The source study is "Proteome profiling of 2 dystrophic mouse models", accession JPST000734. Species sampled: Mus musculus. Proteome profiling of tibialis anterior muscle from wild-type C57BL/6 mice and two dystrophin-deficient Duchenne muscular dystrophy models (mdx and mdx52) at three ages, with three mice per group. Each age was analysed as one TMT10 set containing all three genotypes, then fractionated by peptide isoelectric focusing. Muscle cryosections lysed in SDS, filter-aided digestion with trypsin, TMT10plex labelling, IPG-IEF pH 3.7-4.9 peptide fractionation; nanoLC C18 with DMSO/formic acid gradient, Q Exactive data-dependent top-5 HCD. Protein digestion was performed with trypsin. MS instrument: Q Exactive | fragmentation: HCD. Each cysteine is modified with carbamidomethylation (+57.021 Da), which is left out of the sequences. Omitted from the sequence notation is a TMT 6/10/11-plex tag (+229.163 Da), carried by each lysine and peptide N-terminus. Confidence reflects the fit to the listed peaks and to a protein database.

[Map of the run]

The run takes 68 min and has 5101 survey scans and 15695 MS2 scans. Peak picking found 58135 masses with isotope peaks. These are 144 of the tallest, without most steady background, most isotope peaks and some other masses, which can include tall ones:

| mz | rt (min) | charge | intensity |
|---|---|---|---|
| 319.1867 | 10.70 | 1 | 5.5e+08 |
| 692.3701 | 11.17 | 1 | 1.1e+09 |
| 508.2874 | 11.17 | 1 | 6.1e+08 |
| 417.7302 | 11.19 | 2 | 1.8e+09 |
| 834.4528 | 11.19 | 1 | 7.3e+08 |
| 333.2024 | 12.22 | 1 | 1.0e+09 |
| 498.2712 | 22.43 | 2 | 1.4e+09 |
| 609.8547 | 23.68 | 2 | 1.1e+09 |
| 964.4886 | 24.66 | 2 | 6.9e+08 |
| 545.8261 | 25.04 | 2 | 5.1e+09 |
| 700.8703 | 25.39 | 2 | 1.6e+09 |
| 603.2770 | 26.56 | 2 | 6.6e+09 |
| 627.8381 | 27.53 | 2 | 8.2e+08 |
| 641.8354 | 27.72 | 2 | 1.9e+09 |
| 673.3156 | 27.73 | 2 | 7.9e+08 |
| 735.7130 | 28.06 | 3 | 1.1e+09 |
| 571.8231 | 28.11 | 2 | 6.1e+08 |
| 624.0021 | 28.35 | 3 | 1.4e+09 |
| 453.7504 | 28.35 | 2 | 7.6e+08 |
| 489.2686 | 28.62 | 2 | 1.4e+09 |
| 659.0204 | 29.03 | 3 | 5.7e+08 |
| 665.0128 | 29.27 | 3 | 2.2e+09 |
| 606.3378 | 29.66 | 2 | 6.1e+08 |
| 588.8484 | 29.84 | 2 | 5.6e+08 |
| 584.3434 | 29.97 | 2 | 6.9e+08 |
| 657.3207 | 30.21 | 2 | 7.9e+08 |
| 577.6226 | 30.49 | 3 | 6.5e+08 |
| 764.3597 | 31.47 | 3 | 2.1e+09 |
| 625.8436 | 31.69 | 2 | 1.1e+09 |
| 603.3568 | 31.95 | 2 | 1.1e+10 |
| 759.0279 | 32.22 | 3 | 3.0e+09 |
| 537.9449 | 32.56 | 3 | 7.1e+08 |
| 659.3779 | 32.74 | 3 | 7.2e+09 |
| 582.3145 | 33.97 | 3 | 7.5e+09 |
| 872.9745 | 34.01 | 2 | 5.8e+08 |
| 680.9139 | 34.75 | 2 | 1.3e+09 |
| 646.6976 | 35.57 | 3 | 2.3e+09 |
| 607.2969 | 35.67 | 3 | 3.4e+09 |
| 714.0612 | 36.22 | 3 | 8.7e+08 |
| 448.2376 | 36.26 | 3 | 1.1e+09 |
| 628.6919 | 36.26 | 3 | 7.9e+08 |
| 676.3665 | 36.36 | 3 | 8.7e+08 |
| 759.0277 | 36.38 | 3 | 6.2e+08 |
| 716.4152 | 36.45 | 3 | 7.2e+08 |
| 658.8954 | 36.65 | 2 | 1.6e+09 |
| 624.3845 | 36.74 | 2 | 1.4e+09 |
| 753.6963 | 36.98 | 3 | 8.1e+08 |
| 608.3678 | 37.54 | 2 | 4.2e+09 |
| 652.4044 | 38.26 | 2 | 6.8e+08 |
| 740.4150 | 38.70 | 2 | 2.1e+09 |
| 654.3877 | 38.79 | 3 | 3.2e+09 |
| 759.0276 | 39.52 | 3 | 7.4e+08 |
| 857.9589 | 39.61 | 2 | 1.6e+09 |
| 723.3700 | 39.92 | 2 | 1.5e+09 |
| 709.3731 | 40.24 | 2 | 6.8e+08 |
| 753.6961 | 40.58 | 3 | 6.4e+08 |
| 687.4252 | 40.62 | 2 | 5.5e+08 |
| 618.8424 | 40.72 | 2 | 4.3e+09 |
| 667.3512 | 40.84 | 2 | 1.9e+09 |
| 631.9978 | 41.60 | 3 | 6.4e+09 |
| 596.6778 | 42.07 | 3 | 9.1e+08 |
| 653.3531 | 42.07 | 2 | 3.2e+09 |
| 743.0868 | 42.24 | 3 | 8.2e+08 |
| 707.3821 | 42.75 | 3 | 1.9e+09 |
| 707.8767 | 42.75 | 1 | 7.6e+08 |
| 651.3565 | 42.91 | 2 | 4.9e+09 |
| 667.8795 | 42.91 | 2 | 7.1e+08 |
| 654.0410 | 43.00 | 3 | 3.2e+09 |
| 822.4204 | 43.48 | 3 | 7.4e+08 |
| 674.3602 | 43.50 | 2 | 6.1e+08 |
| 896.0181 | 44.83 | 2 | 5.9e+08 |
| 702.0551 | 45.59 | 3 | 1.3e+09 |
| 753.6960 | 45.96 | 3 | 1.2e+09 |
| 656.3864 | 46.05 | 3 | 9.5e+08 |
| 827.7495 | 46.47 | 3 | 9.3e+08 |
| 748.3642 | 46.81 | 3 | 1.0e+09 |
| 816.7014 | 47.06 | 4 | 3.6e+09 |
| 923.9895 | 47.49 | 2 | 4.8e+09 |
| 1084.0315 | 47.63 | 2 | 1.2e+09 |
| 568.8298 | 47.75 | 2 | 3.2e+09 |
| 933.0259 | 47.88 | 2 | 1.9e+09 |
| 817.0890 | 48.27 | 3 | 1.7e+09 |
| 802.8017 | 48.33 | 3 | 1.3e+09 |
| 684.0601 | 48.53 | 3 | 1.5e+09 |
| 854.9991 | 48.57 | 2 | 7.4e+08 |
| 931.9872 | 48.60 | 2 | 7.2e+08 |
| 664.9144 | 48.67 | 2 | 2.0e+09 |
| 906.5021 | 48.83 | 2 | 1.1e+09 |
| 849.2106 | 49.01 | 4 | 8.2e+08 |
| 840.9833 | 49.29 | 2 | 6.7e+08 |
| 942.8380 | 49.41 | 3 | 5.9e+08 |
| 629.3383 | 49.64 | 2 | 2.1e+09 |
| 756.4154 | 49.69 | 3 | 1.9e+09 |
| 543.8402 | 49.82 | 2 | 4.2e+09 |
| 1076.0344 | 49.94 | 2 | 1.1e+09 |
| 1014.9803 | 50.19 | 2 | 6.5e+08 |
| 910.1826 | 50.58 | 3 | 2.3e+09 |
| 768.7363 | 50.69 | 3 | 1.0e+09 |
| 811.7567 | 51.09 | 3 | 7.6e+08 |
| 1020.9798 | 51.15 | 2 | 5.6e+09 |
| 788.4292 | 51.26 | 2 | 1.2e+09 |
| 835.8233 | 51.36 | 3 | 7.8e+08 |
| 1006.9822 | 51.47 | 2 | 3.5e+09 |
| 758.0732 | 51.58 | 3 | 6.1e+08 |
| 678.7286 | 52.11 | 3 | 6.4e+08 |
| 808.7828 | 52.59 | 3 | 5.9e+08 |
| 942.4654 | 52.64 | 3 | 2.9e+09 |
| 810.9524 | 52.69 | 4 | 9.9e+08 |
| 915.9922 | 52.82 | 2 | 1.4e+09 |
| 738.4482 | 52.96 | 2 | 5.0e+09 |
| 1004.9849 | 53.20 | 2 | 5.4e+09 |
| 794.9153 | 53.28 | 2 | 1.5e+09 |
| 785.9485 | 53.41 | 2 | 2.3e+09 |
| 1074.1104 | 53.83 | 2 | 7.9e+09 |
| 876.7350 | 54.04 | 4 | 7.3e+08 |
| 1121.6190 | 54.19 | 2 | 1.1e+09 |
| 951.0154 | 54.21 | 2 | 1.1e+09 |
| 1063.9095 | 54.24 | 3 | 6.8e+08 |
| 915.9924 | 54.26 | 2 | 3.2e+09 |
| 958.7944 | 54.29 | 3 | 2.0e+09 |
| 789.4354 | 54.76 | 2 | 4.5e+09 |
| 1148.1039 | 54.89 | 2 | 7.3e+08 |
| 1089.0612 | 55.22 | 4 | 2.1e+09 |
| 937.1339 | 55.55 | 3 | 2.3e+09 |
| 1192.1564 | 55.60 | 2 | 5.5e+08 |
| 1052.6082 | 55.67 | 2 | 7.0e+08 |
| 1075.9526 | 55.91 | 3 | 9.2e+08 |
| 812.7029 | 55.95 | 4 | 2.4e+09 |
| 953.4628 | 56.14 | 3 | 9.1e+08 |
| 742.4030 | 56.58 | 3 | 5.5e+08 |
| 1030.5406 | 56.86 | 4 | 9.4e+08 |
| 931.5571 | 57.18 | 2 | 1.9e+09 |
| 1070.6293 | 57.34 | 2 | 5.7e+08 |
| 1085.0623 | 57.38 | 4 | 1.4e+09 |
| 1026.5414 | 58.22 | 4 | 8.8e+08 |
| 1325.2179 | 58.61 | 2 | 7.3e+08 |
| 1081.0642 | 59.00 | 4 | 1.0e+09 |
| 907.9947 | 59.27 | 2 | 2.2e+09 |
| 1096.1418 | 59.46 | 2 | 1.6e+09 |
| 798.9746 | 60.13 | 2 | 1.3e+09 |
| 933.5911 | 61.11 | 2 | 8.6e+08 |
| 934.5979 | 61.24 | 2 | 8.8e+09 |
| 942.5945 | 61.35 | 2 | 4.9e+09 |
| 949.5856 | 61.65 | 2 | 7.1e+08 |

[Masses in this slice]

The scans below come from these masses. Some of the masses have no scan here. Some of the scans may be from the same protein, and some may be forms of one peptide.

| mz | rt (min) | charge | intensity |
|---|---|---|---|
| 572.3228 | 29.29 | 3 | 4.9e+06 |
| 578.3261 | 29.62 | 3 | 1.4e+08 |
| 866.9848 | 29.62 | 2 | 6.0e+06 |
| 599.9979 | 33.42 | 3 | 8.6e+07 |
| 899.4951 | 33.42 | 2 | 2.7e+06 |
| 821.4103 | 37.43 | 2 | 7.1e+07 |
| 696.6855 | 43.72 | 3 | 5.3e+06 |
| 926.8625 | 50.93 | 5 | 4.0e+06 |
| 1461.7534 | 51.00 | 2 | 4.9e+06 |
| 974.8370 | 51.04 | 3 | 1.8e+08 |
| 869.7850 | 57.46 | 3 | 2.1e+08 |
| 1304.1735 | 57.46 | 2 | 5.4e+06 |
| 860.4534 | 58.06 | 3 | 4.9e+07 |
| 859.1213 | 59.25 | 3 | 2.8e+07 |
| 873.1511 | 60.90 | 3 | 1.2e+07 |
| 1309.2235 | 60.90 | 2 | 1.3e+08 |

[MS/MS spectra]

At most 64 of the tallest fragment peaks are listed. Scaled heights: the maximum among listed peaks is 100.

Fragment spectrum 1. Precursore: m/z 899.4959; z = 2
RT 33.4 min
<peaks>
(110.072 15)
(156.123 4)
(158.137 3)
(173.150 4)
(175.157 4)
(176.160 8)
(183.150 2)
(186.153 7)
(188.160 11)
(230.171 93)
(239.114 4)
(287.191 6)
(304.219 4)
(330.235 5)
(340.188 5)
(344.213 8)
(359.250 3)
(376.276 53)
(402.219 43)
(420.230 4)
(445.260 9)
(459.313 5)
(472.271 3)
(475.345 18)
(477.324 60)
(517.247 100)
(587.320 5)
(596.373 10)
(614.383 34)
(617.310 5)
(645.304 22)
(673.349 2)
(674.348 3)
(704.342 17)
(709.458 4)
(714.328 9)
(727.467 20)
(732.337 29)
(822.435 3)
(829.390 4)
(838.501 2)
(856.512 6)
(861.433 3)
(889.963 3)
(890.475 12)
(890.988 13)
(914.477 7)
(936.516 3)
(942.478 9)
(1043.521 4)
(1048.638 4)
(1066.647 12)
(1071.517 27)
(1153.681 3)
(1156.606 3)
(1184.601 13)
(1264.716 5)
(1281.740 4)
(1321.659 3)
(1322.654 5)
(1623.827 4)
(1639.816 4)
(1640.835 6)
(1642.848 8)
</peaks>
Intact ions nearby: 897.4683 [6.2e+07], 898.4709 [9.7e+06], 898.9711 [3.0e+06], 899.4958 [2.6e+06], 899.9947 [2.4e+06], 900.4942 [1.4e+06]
Best hit: GDN(deam)QSPIELHTK
How sure: 0.99
Protein: Carbonic anhydrase 3 (Ca3, P16015)
Fragment ions: 110.07 H immonium | 230.17 whole tag | 239.11 int(HT) | 287.19 b1 | 340.19 int(PIE) | 359.25 y1-NH3 | 376.28 y1 | 402.22 b2 | 459.31 y2-H2O | 477.32 y2 | 517.25 b3 | 596.37 y3-H2O | 614.38 y3 | 617.31 a4 | 645.30 b4 | 704.34 a5 | 709.46 y4-H2O | 714.33 b5-H2O | 727.47 y4 | 732.34 b5 | 829.39 b6 | 838.50 y5-H2O | 856.51 y5 | 914.48 a7 | 942.48 b7 | 1043.52 a8 | 1048.64 y7-H2O | 1066.65 y7 | 1071.52 b8 | 1153.68 y8 | 1156.61 a9 | 1184.60 b9 | 1264.72 y9-NH3 | 1281.74 y9 | 1321.66 b10 | 1322.65 b10 13C

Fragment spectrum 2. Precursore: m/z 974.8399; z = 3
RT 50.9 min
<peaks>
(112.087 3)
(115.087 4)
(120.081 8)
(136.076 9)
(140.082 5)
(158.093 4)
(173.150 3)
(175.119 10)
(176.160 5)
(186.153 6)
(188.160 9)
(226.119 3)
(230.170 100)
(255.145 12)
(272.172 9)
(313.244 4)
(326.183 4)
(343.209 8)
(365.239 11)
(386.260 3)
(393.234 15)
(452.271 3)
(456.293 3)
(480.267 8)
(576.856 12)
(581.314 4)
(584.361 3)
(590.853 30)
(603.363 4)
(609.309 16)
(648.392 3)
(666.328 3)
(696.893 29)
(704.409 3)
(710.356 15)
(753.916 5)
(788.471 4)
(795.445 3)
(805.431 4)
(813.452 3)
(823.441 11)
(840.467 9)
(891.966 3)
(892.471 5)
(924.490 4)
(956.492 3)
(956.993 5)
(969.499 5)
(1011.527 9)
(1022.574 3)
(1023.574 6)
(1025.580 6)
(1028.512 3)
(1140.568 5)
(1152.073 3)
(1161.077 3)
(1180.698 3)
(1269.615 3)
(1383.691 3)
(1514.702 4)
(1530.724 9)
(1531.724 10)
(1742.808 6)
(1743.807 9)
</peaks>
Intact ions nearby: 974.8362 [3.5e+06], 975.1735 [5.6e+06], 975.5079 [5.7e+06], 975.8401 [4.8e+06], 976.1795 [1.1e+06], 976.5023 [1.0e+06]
Best hit: YSETLKPDNFEESGYTFIAPR
How sure: 0.99
Protein: Voltage-dependent calcium channel subunit alpha-2/delta-1 (Cacna2d1, O08532)
Fragment ions: 112.09 R-NH3 immonium | 120.08 F immonium | 136.08 Y immonium | 158.09 y1-NH3 | 175.12 y1 | 230.17 whole tag | 255.15 y2-NH3 | 272.17 y2 | 326.18 y3-NH3 | 343.21 y3 | 365.24 a1 | 393.23 b1 | 452.27 a2 | 456.29 y4 | 480.27 b2 | 581.31 a3 | 590.85 b6(2+) | 603.36 y5 | 609.31 b3 | 696.89 b8(2+) | 704.41 y6 | 710.36 b4 | 753.92 b9(2+) | 795.45 a5 | 805.43 b5-H2O | 823.44 b5 | 891.97 b11(2+) | 892.47 b11(2+) 13C | 924.49 y8 | 956.49 b12(2+) | 956.99 b12(2+) 13C | 1011.53 y9 | 1028.51 b14(2+) | 1140.57 y10 | 1180.70 b6 | 1269.62 y11 | 1530.72 y13 | 1531.72 y13 13C | 1742.81 y15 | 1743.81 y15 13C

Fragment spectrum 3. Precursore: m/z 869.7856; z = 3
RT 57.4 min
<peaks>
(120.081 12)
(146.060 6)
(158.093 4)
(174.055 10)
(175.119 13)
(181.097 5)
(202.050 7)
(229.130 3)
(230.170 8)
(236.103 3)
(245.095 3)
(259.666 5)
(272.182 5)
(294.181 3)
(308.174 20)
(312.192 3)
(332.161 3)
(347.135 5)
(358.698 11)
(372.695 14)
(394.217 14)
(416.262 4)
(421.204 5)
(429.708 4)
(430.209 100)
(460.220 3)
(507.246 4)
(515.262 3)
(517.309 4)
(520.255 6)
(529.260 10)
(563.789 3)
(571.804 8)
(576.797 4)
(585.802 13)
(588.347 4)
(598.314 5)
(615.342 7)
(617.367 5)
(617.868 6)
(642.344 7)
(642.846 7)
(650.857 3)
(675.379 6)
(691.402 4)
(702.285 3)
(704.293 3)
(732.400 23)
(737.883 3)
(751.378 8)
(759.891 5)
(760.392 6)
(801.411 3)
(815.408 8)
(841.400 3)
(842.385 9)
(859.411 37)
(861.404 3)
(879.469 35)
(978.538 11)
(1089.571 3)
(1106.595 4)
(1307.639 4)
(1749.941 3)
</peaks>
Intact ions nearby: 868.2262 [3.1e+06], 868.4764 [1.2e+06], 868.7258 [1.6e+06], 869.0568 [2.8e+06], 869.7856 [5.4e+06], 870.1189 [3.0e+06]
Best hit: NRDEDPTLLW(diox)QVFGSATGLAR
How sure: 0.90
Protein: Voltage-dependent calcium channel subunit alpha-2/delta-1 (Cacna2d1, O08532)
Fragment ions: 120.08 F immonium | 158.09 y1-NH3 | 175.12 y1 | 229.13 y2-NH3 | 230.17 whole tag | 294.18 int(PTL-H2O) | 308.17 b3(2+) | 312.19 int(PTL) | 332.16 int(LW(diox)) | 347.14 int(W(diox)Q) | 372.70 b4(2+) | 416.26 y4 | 421.20 b5-H2O(2+) | 430.21 b5(2+) | 460.22 int(LW(diox)Q) | 517.31 y5 | 520.26 b7-H2O(2+) | 529.26 b7(2+) | 576.80 b8-H2O(2+) | 585.80 b8(2+) | 588.35 y6 | 598.31 b3-NH3 | 615.34 b3 | 642.34 b9(2+) | 642.85 b9(2+) 13C | 675.38 y7 | 732.40 y8 | 751.38 b10(2+) | 815.41 b11(2+) | 841.40 b5-H2O | 842.39 b5-NH3 | 859.41 b5 | 879.47 y9 | 978.54 y10 | 1089.57 y11-NH3 | 1106.60 y11 | 1307.64 y12-NH3

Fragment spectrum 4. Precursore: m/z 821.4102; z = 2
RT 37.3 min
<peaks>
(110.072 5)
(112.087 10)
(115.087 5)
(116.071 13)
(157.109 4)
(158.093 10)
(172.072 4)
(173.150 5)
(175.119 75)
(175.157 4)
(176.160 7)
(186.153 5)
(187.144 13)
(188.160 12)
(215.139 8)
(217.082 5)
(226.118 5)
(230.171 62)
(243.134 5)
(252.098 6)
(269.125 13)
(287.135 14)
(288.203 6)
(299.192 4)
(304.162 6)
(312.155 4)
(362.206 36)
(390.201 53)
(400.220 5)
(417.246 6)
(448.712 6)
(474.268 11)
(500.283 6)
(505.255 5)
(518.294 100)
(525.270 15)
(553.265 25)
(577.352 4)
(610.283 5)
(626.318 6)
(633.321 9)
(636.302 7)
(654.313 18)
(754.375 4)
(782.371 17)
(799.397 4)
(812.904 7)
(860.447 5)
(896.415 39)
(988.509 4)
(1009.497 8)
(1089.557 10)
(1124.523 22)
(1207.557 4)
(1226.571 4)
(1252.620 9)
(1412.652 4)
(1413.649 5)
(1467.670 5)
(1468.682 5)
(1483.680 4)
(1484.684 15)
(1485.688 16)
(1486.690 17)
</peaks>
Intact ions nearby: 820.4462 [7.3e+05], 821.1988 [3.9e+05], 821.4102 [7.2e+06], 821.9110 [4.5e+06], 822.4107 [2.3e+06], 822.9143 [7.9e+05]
Best hit: CYTQNIDTLER
How sure: 0.99
Protein: NAD-dependent protein deacetylase sirtuin-2 (Sirt2, Q8VDQ8)
Fragment ions: 112.09 R-NH3 immonium | 157.11 y1-H2O | 158.09 y1-NH3 | 175.12 y1 | 187.14 int(TL-CO) | 215.14 int(TL) | 217.08 int(DT) | 230.17 whole tag | 243.13 int(LE) | 287.14 y2-NH3 | 304.16 y2 | 362.21 a1 | 390.20 b1 | 400.22 y3-NH3 | 417.25 y3 | 500.28 y4-H2O | 518.29 y4 | 525.27 a2 | 553.27 b2 | 626.32 a3 | 633.32 y5 | 636.30 b3-H2O | 654.31 b3 | 754.38 a4 | 782.37 b4 | 812.90 p-NH3(2+) | 860.45 y7 | 896.42 b5 | 988.51 y8 | 1009.50 b6 | 1089.56 y9 | 1124.52 b7 | 1207.56 b8-H2O | 1252.62 y10

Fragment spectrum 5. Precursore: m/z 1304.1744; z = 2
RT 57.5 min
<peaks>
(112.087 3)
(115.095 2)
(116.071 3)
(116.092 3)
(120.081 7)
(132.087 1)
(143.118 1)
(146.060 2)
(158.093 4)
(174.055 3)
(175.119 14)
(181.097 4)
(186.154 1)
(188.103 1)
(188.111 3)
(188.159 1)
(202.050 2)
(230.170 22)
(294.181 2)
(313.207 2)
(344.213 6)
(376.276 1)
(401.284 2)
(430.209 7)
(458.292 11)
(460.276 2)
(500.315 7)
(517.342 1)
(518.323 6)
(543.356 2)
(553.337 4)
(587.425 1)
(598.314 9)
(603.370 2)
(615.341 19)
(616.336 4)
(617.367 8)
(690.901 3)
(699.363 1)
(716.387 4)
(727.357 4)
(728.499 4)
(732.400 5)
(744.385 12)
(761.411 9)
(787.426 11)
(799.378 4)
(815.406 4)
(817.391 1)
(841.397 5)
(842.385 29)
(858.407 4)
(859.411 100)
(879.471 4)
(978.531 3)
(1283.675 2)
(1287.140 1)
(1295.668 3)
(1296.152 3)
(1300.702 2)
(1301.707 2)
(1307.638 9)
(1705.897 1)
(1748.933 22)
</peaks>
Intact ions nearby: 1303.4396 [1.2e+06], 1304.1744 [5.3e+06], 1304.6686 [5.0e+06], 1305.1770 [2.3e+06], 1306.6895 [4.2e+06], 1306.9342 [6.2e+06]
The same neutral mass as scan 3, in a different charge state and at about the same time. Shared peaks include scan 3's b3, b5, b11(2+), y1, y8, y9 and y10.
Best hit: NRDEDPTLLW(diox)QVFGSATGLAR
How sure: 0.90
Protein: Voltage-dependent calcium channel subunit alpha-2/delta-1 (Cacna2d1, O08532)
Fragment ions: 112.09 R-NH3 immonium | 120.08 F immonium | 158.09 y1-NH3 | 175.12 y1 | 230.17 whole tag | 344.21 b1 | 500.32 b2 | 598.31 b3-NH3 | 615.34 b3 | 716.39 a4 | 727.36 b4-NH3 | 732.40 y8 | 744.39 b4 | 815.41 b11(2+) | 841.40 b5-H2O | 842.39 b5-NH3 | 859.41 b5 | 879.47 y9 | 978.53 y10 | 1283.68 b9 | 1295.67 p-NH3(2+) | 1307.64 y12-NH3 | 1748.93 y16

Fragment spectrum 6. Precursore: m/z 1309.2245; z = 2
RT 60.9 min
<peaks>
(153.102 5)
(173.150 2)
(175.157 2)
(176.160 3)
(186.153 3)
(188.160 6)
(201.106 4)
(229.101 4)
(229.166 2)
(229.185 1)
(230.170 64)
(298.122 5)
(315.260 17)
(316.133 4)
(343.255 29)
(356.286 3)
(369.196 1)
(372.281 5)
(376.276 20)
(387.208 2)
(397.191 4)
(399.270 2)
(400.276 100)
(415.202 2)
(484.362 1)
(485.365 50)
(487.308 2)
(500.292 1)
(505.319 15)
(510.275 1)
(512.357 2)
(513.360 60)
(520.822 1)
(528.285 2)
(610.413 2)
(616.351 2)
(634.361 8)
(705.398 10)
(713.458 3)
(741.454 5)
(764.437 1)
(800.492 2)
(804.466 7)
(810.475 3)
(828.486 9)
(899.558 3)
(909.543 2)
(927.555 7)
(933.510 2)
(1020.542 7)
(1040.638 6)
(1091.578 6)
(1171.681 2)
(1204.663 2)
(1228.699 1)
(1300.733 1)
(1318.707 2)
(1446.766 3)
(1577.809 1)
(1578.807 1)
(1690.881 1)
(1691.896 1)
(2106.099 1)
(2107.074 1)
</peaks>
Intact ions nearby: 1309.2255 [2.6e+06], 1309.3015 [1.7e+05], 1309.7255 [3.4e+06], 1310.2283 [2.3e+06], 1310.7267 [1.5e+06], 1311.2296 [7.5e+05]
Best hit: LGIPMSVLMGANIASEVAEEK
How sure: 0.99
Protein: Glycerol-3-phosphate dehydrogenase [NAD(+)], cytoplasmic (Gpd1, P13707)
Fragment ions: 201.11 int(PM-CO) | 229.10 int(PM) | 230.17 whole tag | 298.12 int(PMS-H2O) | 315.26 a1 | 316.13 int(PMS) | 343.26 b1 | 372.28 a2 | 376.28 y1 | 400.28 b2 | 415.20 int(PMSV) | 485.37 a3 | 487.31 y2-H2O | 505.32 y2 | 513.36 b3 | 528.29 int(PMSVL) | 610.41 b4 | 616.35 y3-H2O | 634.36 y3 | 705.40 y4 | 713.46 a5 | 741.45 b5 | 800.49 a6 | 804.47 y5 | 810.48 b6-H2O | 828.49 b6 | 899.56 a7 | 909.54 b7-H2O | 927.56 b7 | 933.51 y6 | 1020.54 y7 | 1040.64 b8 | 1091.58 y8 | 1171.68 b9 | 1204.66 y9 | 1228.70 b10 | 1318.71 y10 | 1446.77 y12 | 1577.81 y13 | 1578.81 y13 13C | 1690.88 y14 | 1691.90 y14 13C

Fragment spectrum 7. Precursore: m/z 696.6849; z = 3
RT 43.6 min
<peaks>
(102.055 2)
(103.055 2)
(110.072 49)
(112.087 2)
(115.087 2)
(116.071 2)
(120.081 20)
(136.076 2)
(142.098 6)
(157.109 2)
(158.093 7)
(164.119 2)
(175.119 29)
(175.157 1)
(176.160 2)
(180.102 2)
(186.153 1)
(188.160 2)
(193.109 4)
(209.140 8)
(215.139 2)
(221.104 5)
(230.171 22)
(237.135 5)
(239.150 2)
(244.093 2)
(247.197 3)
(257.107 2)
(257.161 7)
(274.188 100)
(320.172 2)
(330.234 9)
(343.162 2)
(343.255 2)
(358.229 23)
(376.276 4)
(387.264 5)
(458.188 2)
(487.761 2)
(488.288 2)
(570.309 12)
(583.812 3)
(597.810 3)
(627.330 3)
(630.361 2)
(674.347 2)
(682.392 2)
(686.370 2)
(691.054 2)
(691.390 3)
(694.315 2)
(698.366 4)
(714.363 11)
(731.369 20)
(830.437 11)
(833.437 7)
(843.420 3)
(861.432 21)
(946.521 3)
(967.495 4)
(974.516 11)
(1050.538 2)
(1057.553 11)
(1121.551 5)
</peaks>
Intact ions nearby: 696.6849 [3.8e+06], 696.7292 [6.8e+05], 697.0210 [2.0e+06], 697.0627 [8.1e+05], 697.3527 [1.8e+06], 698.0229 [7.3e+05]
Best hit: QPDGSFLM(ox)HVGGEVDVR
How sure: 0.99
Protein: Protein farnesyltransferase subunit beta (Fntb, Q8K2I1)
Fragment ions: 102.06 E immonium | 110.07 H immonium | 112.09 R-NH3 immonium | 120.08 F immonium | 157.11 y1-H2O | 158.09 y1-NH3 | 175.12 y1 | 209.14 int(HV-CO) | 230.17 whole tag | 237.14 int(HV) | 244.09 int(GGE) | 257.16 y2-NH3 | 274.19 y2 | 330.23 a1 | 343.16 int(VGGE) | 358.23 b1 | 488.29 y4 | 570.31 b3 | 627.33 b4 | 674.35 y6 | 686.37 a5 | 714.36 b5 | 731.37 y7 | 830.44 y8 | 833.44 a6 | 843.42 b6-H2O | 861.43 b6 | 946.52 a7 | 967.50 y9 | 974.52 b7 | 1050.54 y10-CH4SO | 1057.55 b8-CH4SO | 1121.55 b8

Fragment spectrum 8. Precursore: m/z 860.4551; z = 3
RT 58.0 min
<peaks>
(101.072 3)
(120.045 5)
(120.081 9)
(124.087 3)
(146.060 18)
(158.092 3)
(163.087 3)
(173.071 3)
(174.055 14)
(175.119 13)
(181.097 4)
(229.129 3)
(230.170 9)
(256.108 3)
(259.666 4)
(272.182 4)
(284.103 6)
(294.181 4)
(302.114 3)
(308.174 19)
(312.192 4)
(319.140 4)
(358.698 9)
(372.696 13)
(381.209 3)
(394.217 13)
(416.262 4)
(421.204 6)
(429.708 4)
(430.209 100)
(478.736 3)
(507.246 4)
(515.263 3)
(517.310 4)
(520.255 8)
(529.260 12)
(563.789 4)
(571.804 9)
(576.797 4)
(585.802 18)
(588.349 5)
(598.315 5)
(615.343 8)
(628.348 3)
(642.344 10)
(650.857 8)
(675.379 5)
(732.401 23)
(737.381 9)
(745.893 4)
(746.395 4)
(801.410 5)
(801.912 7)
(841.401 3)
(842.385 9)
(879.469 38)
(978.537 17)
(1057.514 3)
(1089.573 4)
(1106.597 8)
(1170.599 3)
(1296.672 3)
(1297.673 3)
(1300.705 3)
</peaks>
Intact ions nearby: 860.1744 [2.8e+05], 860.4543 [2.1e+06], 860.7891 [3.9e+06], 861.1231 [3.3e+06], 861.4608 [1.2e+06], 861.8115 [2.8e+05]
Relative to scan 5, this peptide measures about 27.99 Da lighter. Shared peaks include that scan's b3, y1, y8, y9 and y10. Moved by the same mass, divided by the ion's charge: that scan's b11(2+) to 801.41.
Best hit: NRDEDPTLLW(kyn)QVFGSATGLAR
How sure: 0.90
Protein: Voltage-dependent calcium channel subunit alpha-2/delta-1 (Cacna2d1, O08532)
Fragment ions: 101.07 Q immonium | 120.08 F immonium | 158.09 y1-NH3 | 175.12 y1 | 229.13 y2-NH3 | 230.17 whole tag | 294.18 int(PTL-H2O) | 308.17 b3(2+) | 312.19 int(PTL) | 319.14 int(W(kyn)Q) | 372.70 b4(2+) | 416.26 y4 | 421.20 b5-H2O(2+) | 430.21 b5(2+) | 478.74 b6(2+) | 517.31 y5 | 520.26 b7-H2O(2+) | 529.26 b7(2+) | 576.80 b8-H2O(2+) | 585.80 b8(2+) | 588.35 y6 | 598.32 b3-NH3 | 615.34 b3 | 642.34 b9(2+) | 675.38 y7 | 732.40 y8 | 737.38 b10(2+) | 801.41 b11(2+) | 801.91 b11(2+) 13C | 841.40 b5-H2O | 842.39 b5-NH3 | 879.47 y9 | 978.54 y10 | 1057.51 b7 | 1089.57 y11-NH3 | 1106.60 y11 | 1170.60 b8 | 1296.67 y12 | 1297.67 y12 13C

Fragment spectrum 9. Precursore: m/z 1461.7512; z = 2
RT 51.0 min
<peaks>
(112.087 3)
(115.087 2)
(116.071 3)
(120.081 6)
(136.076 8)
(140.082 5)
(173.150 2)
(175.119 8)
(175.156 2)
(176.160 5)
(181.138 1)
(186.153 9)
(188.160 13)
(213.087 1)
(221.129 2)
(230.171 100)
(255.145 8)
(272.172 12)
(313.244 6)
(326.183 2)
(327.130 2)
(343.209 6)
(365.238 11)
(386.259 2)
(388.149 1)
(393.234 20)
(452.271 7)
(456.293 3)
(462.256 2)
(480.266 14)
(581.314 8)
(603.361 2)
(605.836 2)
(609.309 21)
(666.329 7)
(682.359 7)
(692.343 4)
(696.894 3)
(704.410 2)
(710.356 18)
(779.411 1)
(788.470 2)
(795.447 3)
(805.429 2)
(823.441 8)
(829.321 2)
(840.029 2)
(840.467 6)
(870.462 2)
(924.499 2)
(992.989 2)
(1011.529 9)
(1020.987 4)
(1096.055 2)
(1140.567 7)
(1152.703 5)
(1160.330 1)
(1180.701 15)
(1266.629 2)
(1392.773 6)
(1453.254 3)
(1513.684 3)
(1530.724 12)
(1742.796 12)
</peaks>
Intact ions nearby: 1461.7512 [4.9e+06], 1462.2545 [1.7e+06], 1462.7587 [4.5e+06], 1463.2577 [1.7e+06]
Same neutral mass as scan 2, at another charge and at about the same time. The peaks in common include that scan's y4, y5, y6, y8, y9, y10, y13 and y15.
Best hit: YSETLKPDNFEESGYTFIAPR
How sure: 0.99
Protein: Voltage-dependent calcium channel subunit alpha-2/delta-1 (Cacna2d1, O08532)
Fragment ions: 112.09 R-NH3 immonium | 120.08 F immonium | 136.08 Y immonium | 175.12 y1 | 213.09 int(PD) | 230.17 whole tag | 255.15 y2-NH3 | 272.17 y2 | 326.18 y3-NH3 | 327.13 int(PDN) | 343.21 y3 | 365.24 a1 | 393.23 b1 | 452.27 a2 | 456.29 y4 | 462.26 b2-H2O | 480.27 b2 | 581.31 a3 | 603.36 y5 | 609.31 b3 | 682.36 a4 | 692.34 b4-H2O | 704.41 y6 | 710.36 b4 | 795.45 a5 | 805.43 b5-H2O | 823.44 b5 | 924.50 y8 | 1011.53 y9 | 1140.57 y10 | 1152.70 a6 | 1180.70 b6 | 1392.77 b8 | 1513.68 y13-NH3 | 1530.72 y13 | 1742.80 y15

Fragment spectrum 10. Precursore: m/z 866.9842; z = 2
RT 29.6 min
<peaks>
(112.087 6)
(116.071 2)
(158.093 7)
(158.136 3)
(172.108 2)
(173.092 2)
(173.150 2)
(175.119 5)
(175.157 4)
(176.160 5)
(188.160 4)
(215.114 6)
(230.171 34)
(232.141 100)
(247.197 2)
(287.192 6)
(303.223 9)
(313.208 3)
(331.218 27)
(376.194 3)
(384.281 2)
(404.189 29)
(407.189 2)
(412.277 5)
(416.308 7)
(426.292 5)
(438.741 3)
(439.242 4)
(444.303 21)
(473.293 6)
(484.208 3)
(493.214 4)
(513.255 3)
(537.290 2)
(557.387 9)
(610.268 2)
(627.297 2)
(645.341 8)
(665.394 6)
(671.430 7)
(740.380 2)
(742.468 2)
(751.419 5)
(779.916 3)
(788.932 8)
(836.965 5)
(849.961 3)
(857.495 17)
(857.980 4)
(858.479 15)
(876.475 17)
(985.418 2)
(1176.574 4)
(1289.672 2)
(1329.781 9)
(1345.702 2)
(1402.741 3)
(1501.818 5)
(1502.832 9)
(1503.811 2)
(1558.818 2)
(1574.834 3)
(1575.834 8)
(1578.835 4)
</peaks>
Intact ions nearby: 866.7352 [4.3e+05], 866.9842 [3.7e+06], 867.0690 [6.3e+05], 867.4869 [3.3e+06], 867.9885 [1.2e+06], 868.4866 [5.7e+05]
Best hit: TIINADKDGDGR
How sure: 0.99
Protein: Calcineurin subunit B type 1 (Ppp3r1, Q63810)
Fragment ions: 112.09 R-NH3 immonium | 158.09 y1-NH3 | 175.12 y1 | 215.11 y2-NH3 | 230.17 whole tag | 232.14 y2 | 303.22 a1 | 331.22 b1 | 404.19 y4 | 416.31 a2 | 426.29 b2-H2O | 438.74 y6(2+) | 444.30 b2 | 473.29 int(DK) | 557.39 b3 | 645.34 y10(2+) | 665.39 b8(2+) | 671.43 b4 | 742.47 b5 | 751.42 b10(2+) | 857.50 b6 | 857.98 p-H2O(2+) | 858.48 p-NH3(2+) | 876.48 y6 | 1176.57 y9 | 1289.67 y10 | 1329.78 b8 | 1402.74 y11 | 1501.82 b10

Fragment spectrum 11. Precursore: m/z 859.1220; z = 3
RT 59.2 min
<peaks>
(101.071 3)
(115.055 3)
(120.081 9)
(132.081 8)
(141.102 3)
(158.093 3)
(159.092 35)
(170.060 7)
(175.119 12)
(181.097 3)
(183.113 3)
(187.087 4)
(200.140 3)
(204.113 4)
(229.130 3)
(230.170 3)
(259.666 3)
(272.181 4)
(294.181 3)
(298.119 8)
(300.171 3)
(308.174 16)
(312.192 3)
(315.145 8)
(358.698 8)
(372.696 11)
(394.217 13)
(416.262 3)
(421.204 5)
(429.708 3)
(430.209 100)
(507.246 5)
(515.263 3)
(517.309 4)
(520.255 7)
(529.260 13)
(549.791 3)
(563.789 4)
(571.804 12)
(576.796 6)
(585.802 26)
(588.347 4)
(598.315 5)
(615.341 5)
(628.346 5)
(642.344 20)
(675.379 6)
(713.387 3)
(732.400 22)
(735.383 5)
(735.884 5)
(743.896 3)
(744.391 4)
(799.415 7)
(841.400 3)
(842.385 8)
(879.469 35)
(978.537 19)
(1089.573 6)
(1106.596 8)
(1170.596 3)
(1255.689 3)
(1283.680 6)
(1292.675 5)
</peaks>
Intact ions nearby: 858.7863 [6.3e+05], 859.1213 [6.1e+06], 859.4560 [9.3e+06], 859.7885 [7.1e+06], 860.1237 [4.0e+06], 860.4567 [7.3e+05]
Against scan 8, the neutral mass is about 4.00 Da lighter. Shared peaks include that scan's y4, y5, y6, y7, y8, y9, y10 and y11. Moved by the same mass, divided by the ion's charge: that scan's b10(2+) to 735.38, b11(2+) to 799.42, y12 to 1292.68.
Best hit: NRDEDPTLLWQVFGSATGLAR
How sure: 0.99
Protein: Voltage-dependent calcium channel subunit alpha-2/delta-1 (Cacna2d1, O08532)
Fragment ions: 101.07 Q immonium | 120.08 F immonium | 158.09 y1-NH3 | 159.09 W immonium | 175.12 y1 | 229.13 y2-NH3 | 230.17 whole tag | 294.18 int(PTL-H2O) | 300.17 int(LW) | 308.17 b3(2+) | 312.19 int(PTL) | 315.15 int(WQ) | 372.70 b4(2+) | 416.26 y4 | 421.20 b5-H2O(2+) | 430.21 b5(2+) | 517.31 y5 | 520.26 b7-H2O(2+) | 529.26 b7(2+) | 576.80 b8-H2O(2+) | 585.80 b8(2+) | 588.35 y6 | 598.32 b3-NH3 | 615.34 b3 | 642.34 b9(2+) | 675.38 y7 | 732.40 y8 | 735.38 b10(2+) | 735.88 b10(2+) 13C | 744.39 b4 | 799.42 b11(2+) | 841.40 b5-H2O | 842.39 b5-NH3 | 879.47 y9 | 978.54 y10 | 1089.57 y11-NH3 | 1106.60 y11 | 1170.60 b8 | 1255.69 a9 | 1283.68 b9 | 1292.68 y12

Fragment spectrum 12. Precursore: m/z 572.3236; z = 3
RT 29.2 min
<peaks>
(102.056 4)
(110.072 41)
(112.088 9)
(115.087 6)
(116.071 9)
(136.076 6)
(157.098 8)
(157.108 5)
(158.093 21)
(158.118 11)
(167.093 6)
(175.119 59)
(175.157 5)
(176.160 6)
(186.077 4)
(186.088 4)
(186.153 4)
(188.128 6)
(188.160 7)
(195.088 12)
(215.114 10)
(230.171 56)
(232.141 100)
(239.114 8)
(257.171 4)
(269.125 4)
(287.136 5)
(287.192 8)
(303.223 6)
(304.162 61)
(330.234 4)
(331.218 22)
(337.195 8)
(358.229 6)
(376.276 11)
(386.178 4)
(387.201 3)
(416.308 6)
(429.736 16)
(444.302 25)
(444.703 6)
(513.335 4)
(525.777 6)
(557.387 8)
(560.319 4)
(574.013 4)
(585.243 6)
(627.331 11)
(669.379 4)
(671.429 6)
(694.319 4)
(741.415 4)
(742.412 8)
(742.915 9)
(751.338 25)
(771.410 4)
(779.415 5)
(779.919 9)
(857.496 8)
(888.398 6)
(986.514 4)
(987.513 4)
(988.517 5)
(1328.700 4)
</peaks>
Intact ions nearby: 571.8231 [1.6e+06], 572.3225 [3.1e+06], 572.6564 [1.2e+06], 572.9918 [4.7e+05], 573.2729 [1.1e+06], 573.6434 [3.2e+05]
Relative to scan 10, this peptide measures about 18.00 Da lighter. The peaks in common include scan 10's b1, b2, b3, b4, b6, y1 and y2. Moved by the same mass, divided by the ion's charge: that scan's b10(2+) to 742.41, y4 to 386.18, y6(2+) to 429.74.
Best hit: TIINADKDGD(-h2o)GR
How sure: 0.70
Also possible: TIINADKD(-h2o)GDGR, 0.20
Protein: Calcineurin subunit B type 1 (Ppp3r1, Q63810)
Fragment ions, assuming the first: 112.09 R-NH3 immonium | 157.11 y1-H2O | 158.09 y1-NH3 | 175.12 y1 | 186.09 int(NA) | 215.11 y2-NH3 | 230.17 whole tag | 232.14 y2 | 303.22 a1 | 331.22 b1 | 386.18 y4 | 416.31 a2 | 429.74 y6(2+) | 444.30 b2 | 557.39 b3 | 627.33 y10-H2O(2+) | 671.43 b4 | 742.41 b10(2+) | 742.92 b10(2+) 13C | 857.50 b6

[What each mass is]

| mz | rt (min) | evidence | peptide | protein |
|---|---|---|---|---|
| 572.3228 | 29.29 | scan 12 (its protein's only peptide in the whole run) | TIINADKDGD(-h2o)GR (site uncertain) | Ppp3r1 (rests on one peptide) |
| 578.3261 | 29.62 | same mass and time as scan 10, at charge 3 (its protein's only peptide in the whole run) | TIINADKDGDGR | Ppp3r1 (rests on one peptide) |
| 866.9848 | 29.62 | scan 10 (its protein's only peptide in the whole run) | TIINADKDGDGR | Ppp3r1 (rests on one peptide) |
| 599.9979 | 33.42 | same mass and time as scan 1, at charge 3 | GDN(deam)QSPIELHTK | Ca3 |
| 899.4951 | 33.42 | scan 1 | GDN(deam)QSPIELHTK | Ca3 |
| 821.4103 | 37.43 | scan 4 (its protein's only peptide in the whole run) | CYTQNIDTLER | Sirt2 (rests on one peptide) |
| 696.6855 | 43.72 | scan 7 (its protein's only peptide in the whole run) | QPDGSFLM(ox)HVGGEVDVR | Fntb (rests on one peptide) |
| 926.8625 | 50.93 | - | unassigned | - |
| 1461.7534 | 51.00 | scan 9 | YSETLKPDNFEESGYTFIAPR | Cacna2d1 |
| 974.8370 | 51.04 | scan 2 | YSETLKPDNFEESGYTFIAPR | Cacna2d1 |
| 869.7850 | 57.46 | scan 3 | NRDEDPTLLW(diox)QVFGSATGLAR | Cacna2d1 |
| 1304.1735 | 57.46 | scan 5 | NRDEDPTLLW(diox)QVFGSATGLAR | Cacna2d1 |
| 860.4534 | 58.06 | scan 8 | NRDEDPTLLW(kyn)QVFGSATGLAR | Cacna2d1 |
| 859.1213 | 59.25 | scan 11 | NRDEDPTLLWQVFGSATGLAR | Cacna2d1 |
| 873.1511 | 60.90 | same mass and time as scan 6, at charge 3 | LGIPMSVLMGANIASEVAEEK | Gpd1 |
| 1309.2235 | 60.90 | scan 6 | LGIPMSVLMGANIASEVAEEK | Gpd1 |

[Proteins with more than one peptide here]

- Scans 2, 3, 5, 8, 9 and 11: 2 peptides of Voltage-dependent calcium channel subunit alpha-2/delta-1 (Cacna2d1, O08532). These scans cover residues 196-216 and 644-664 of its 1103 residues.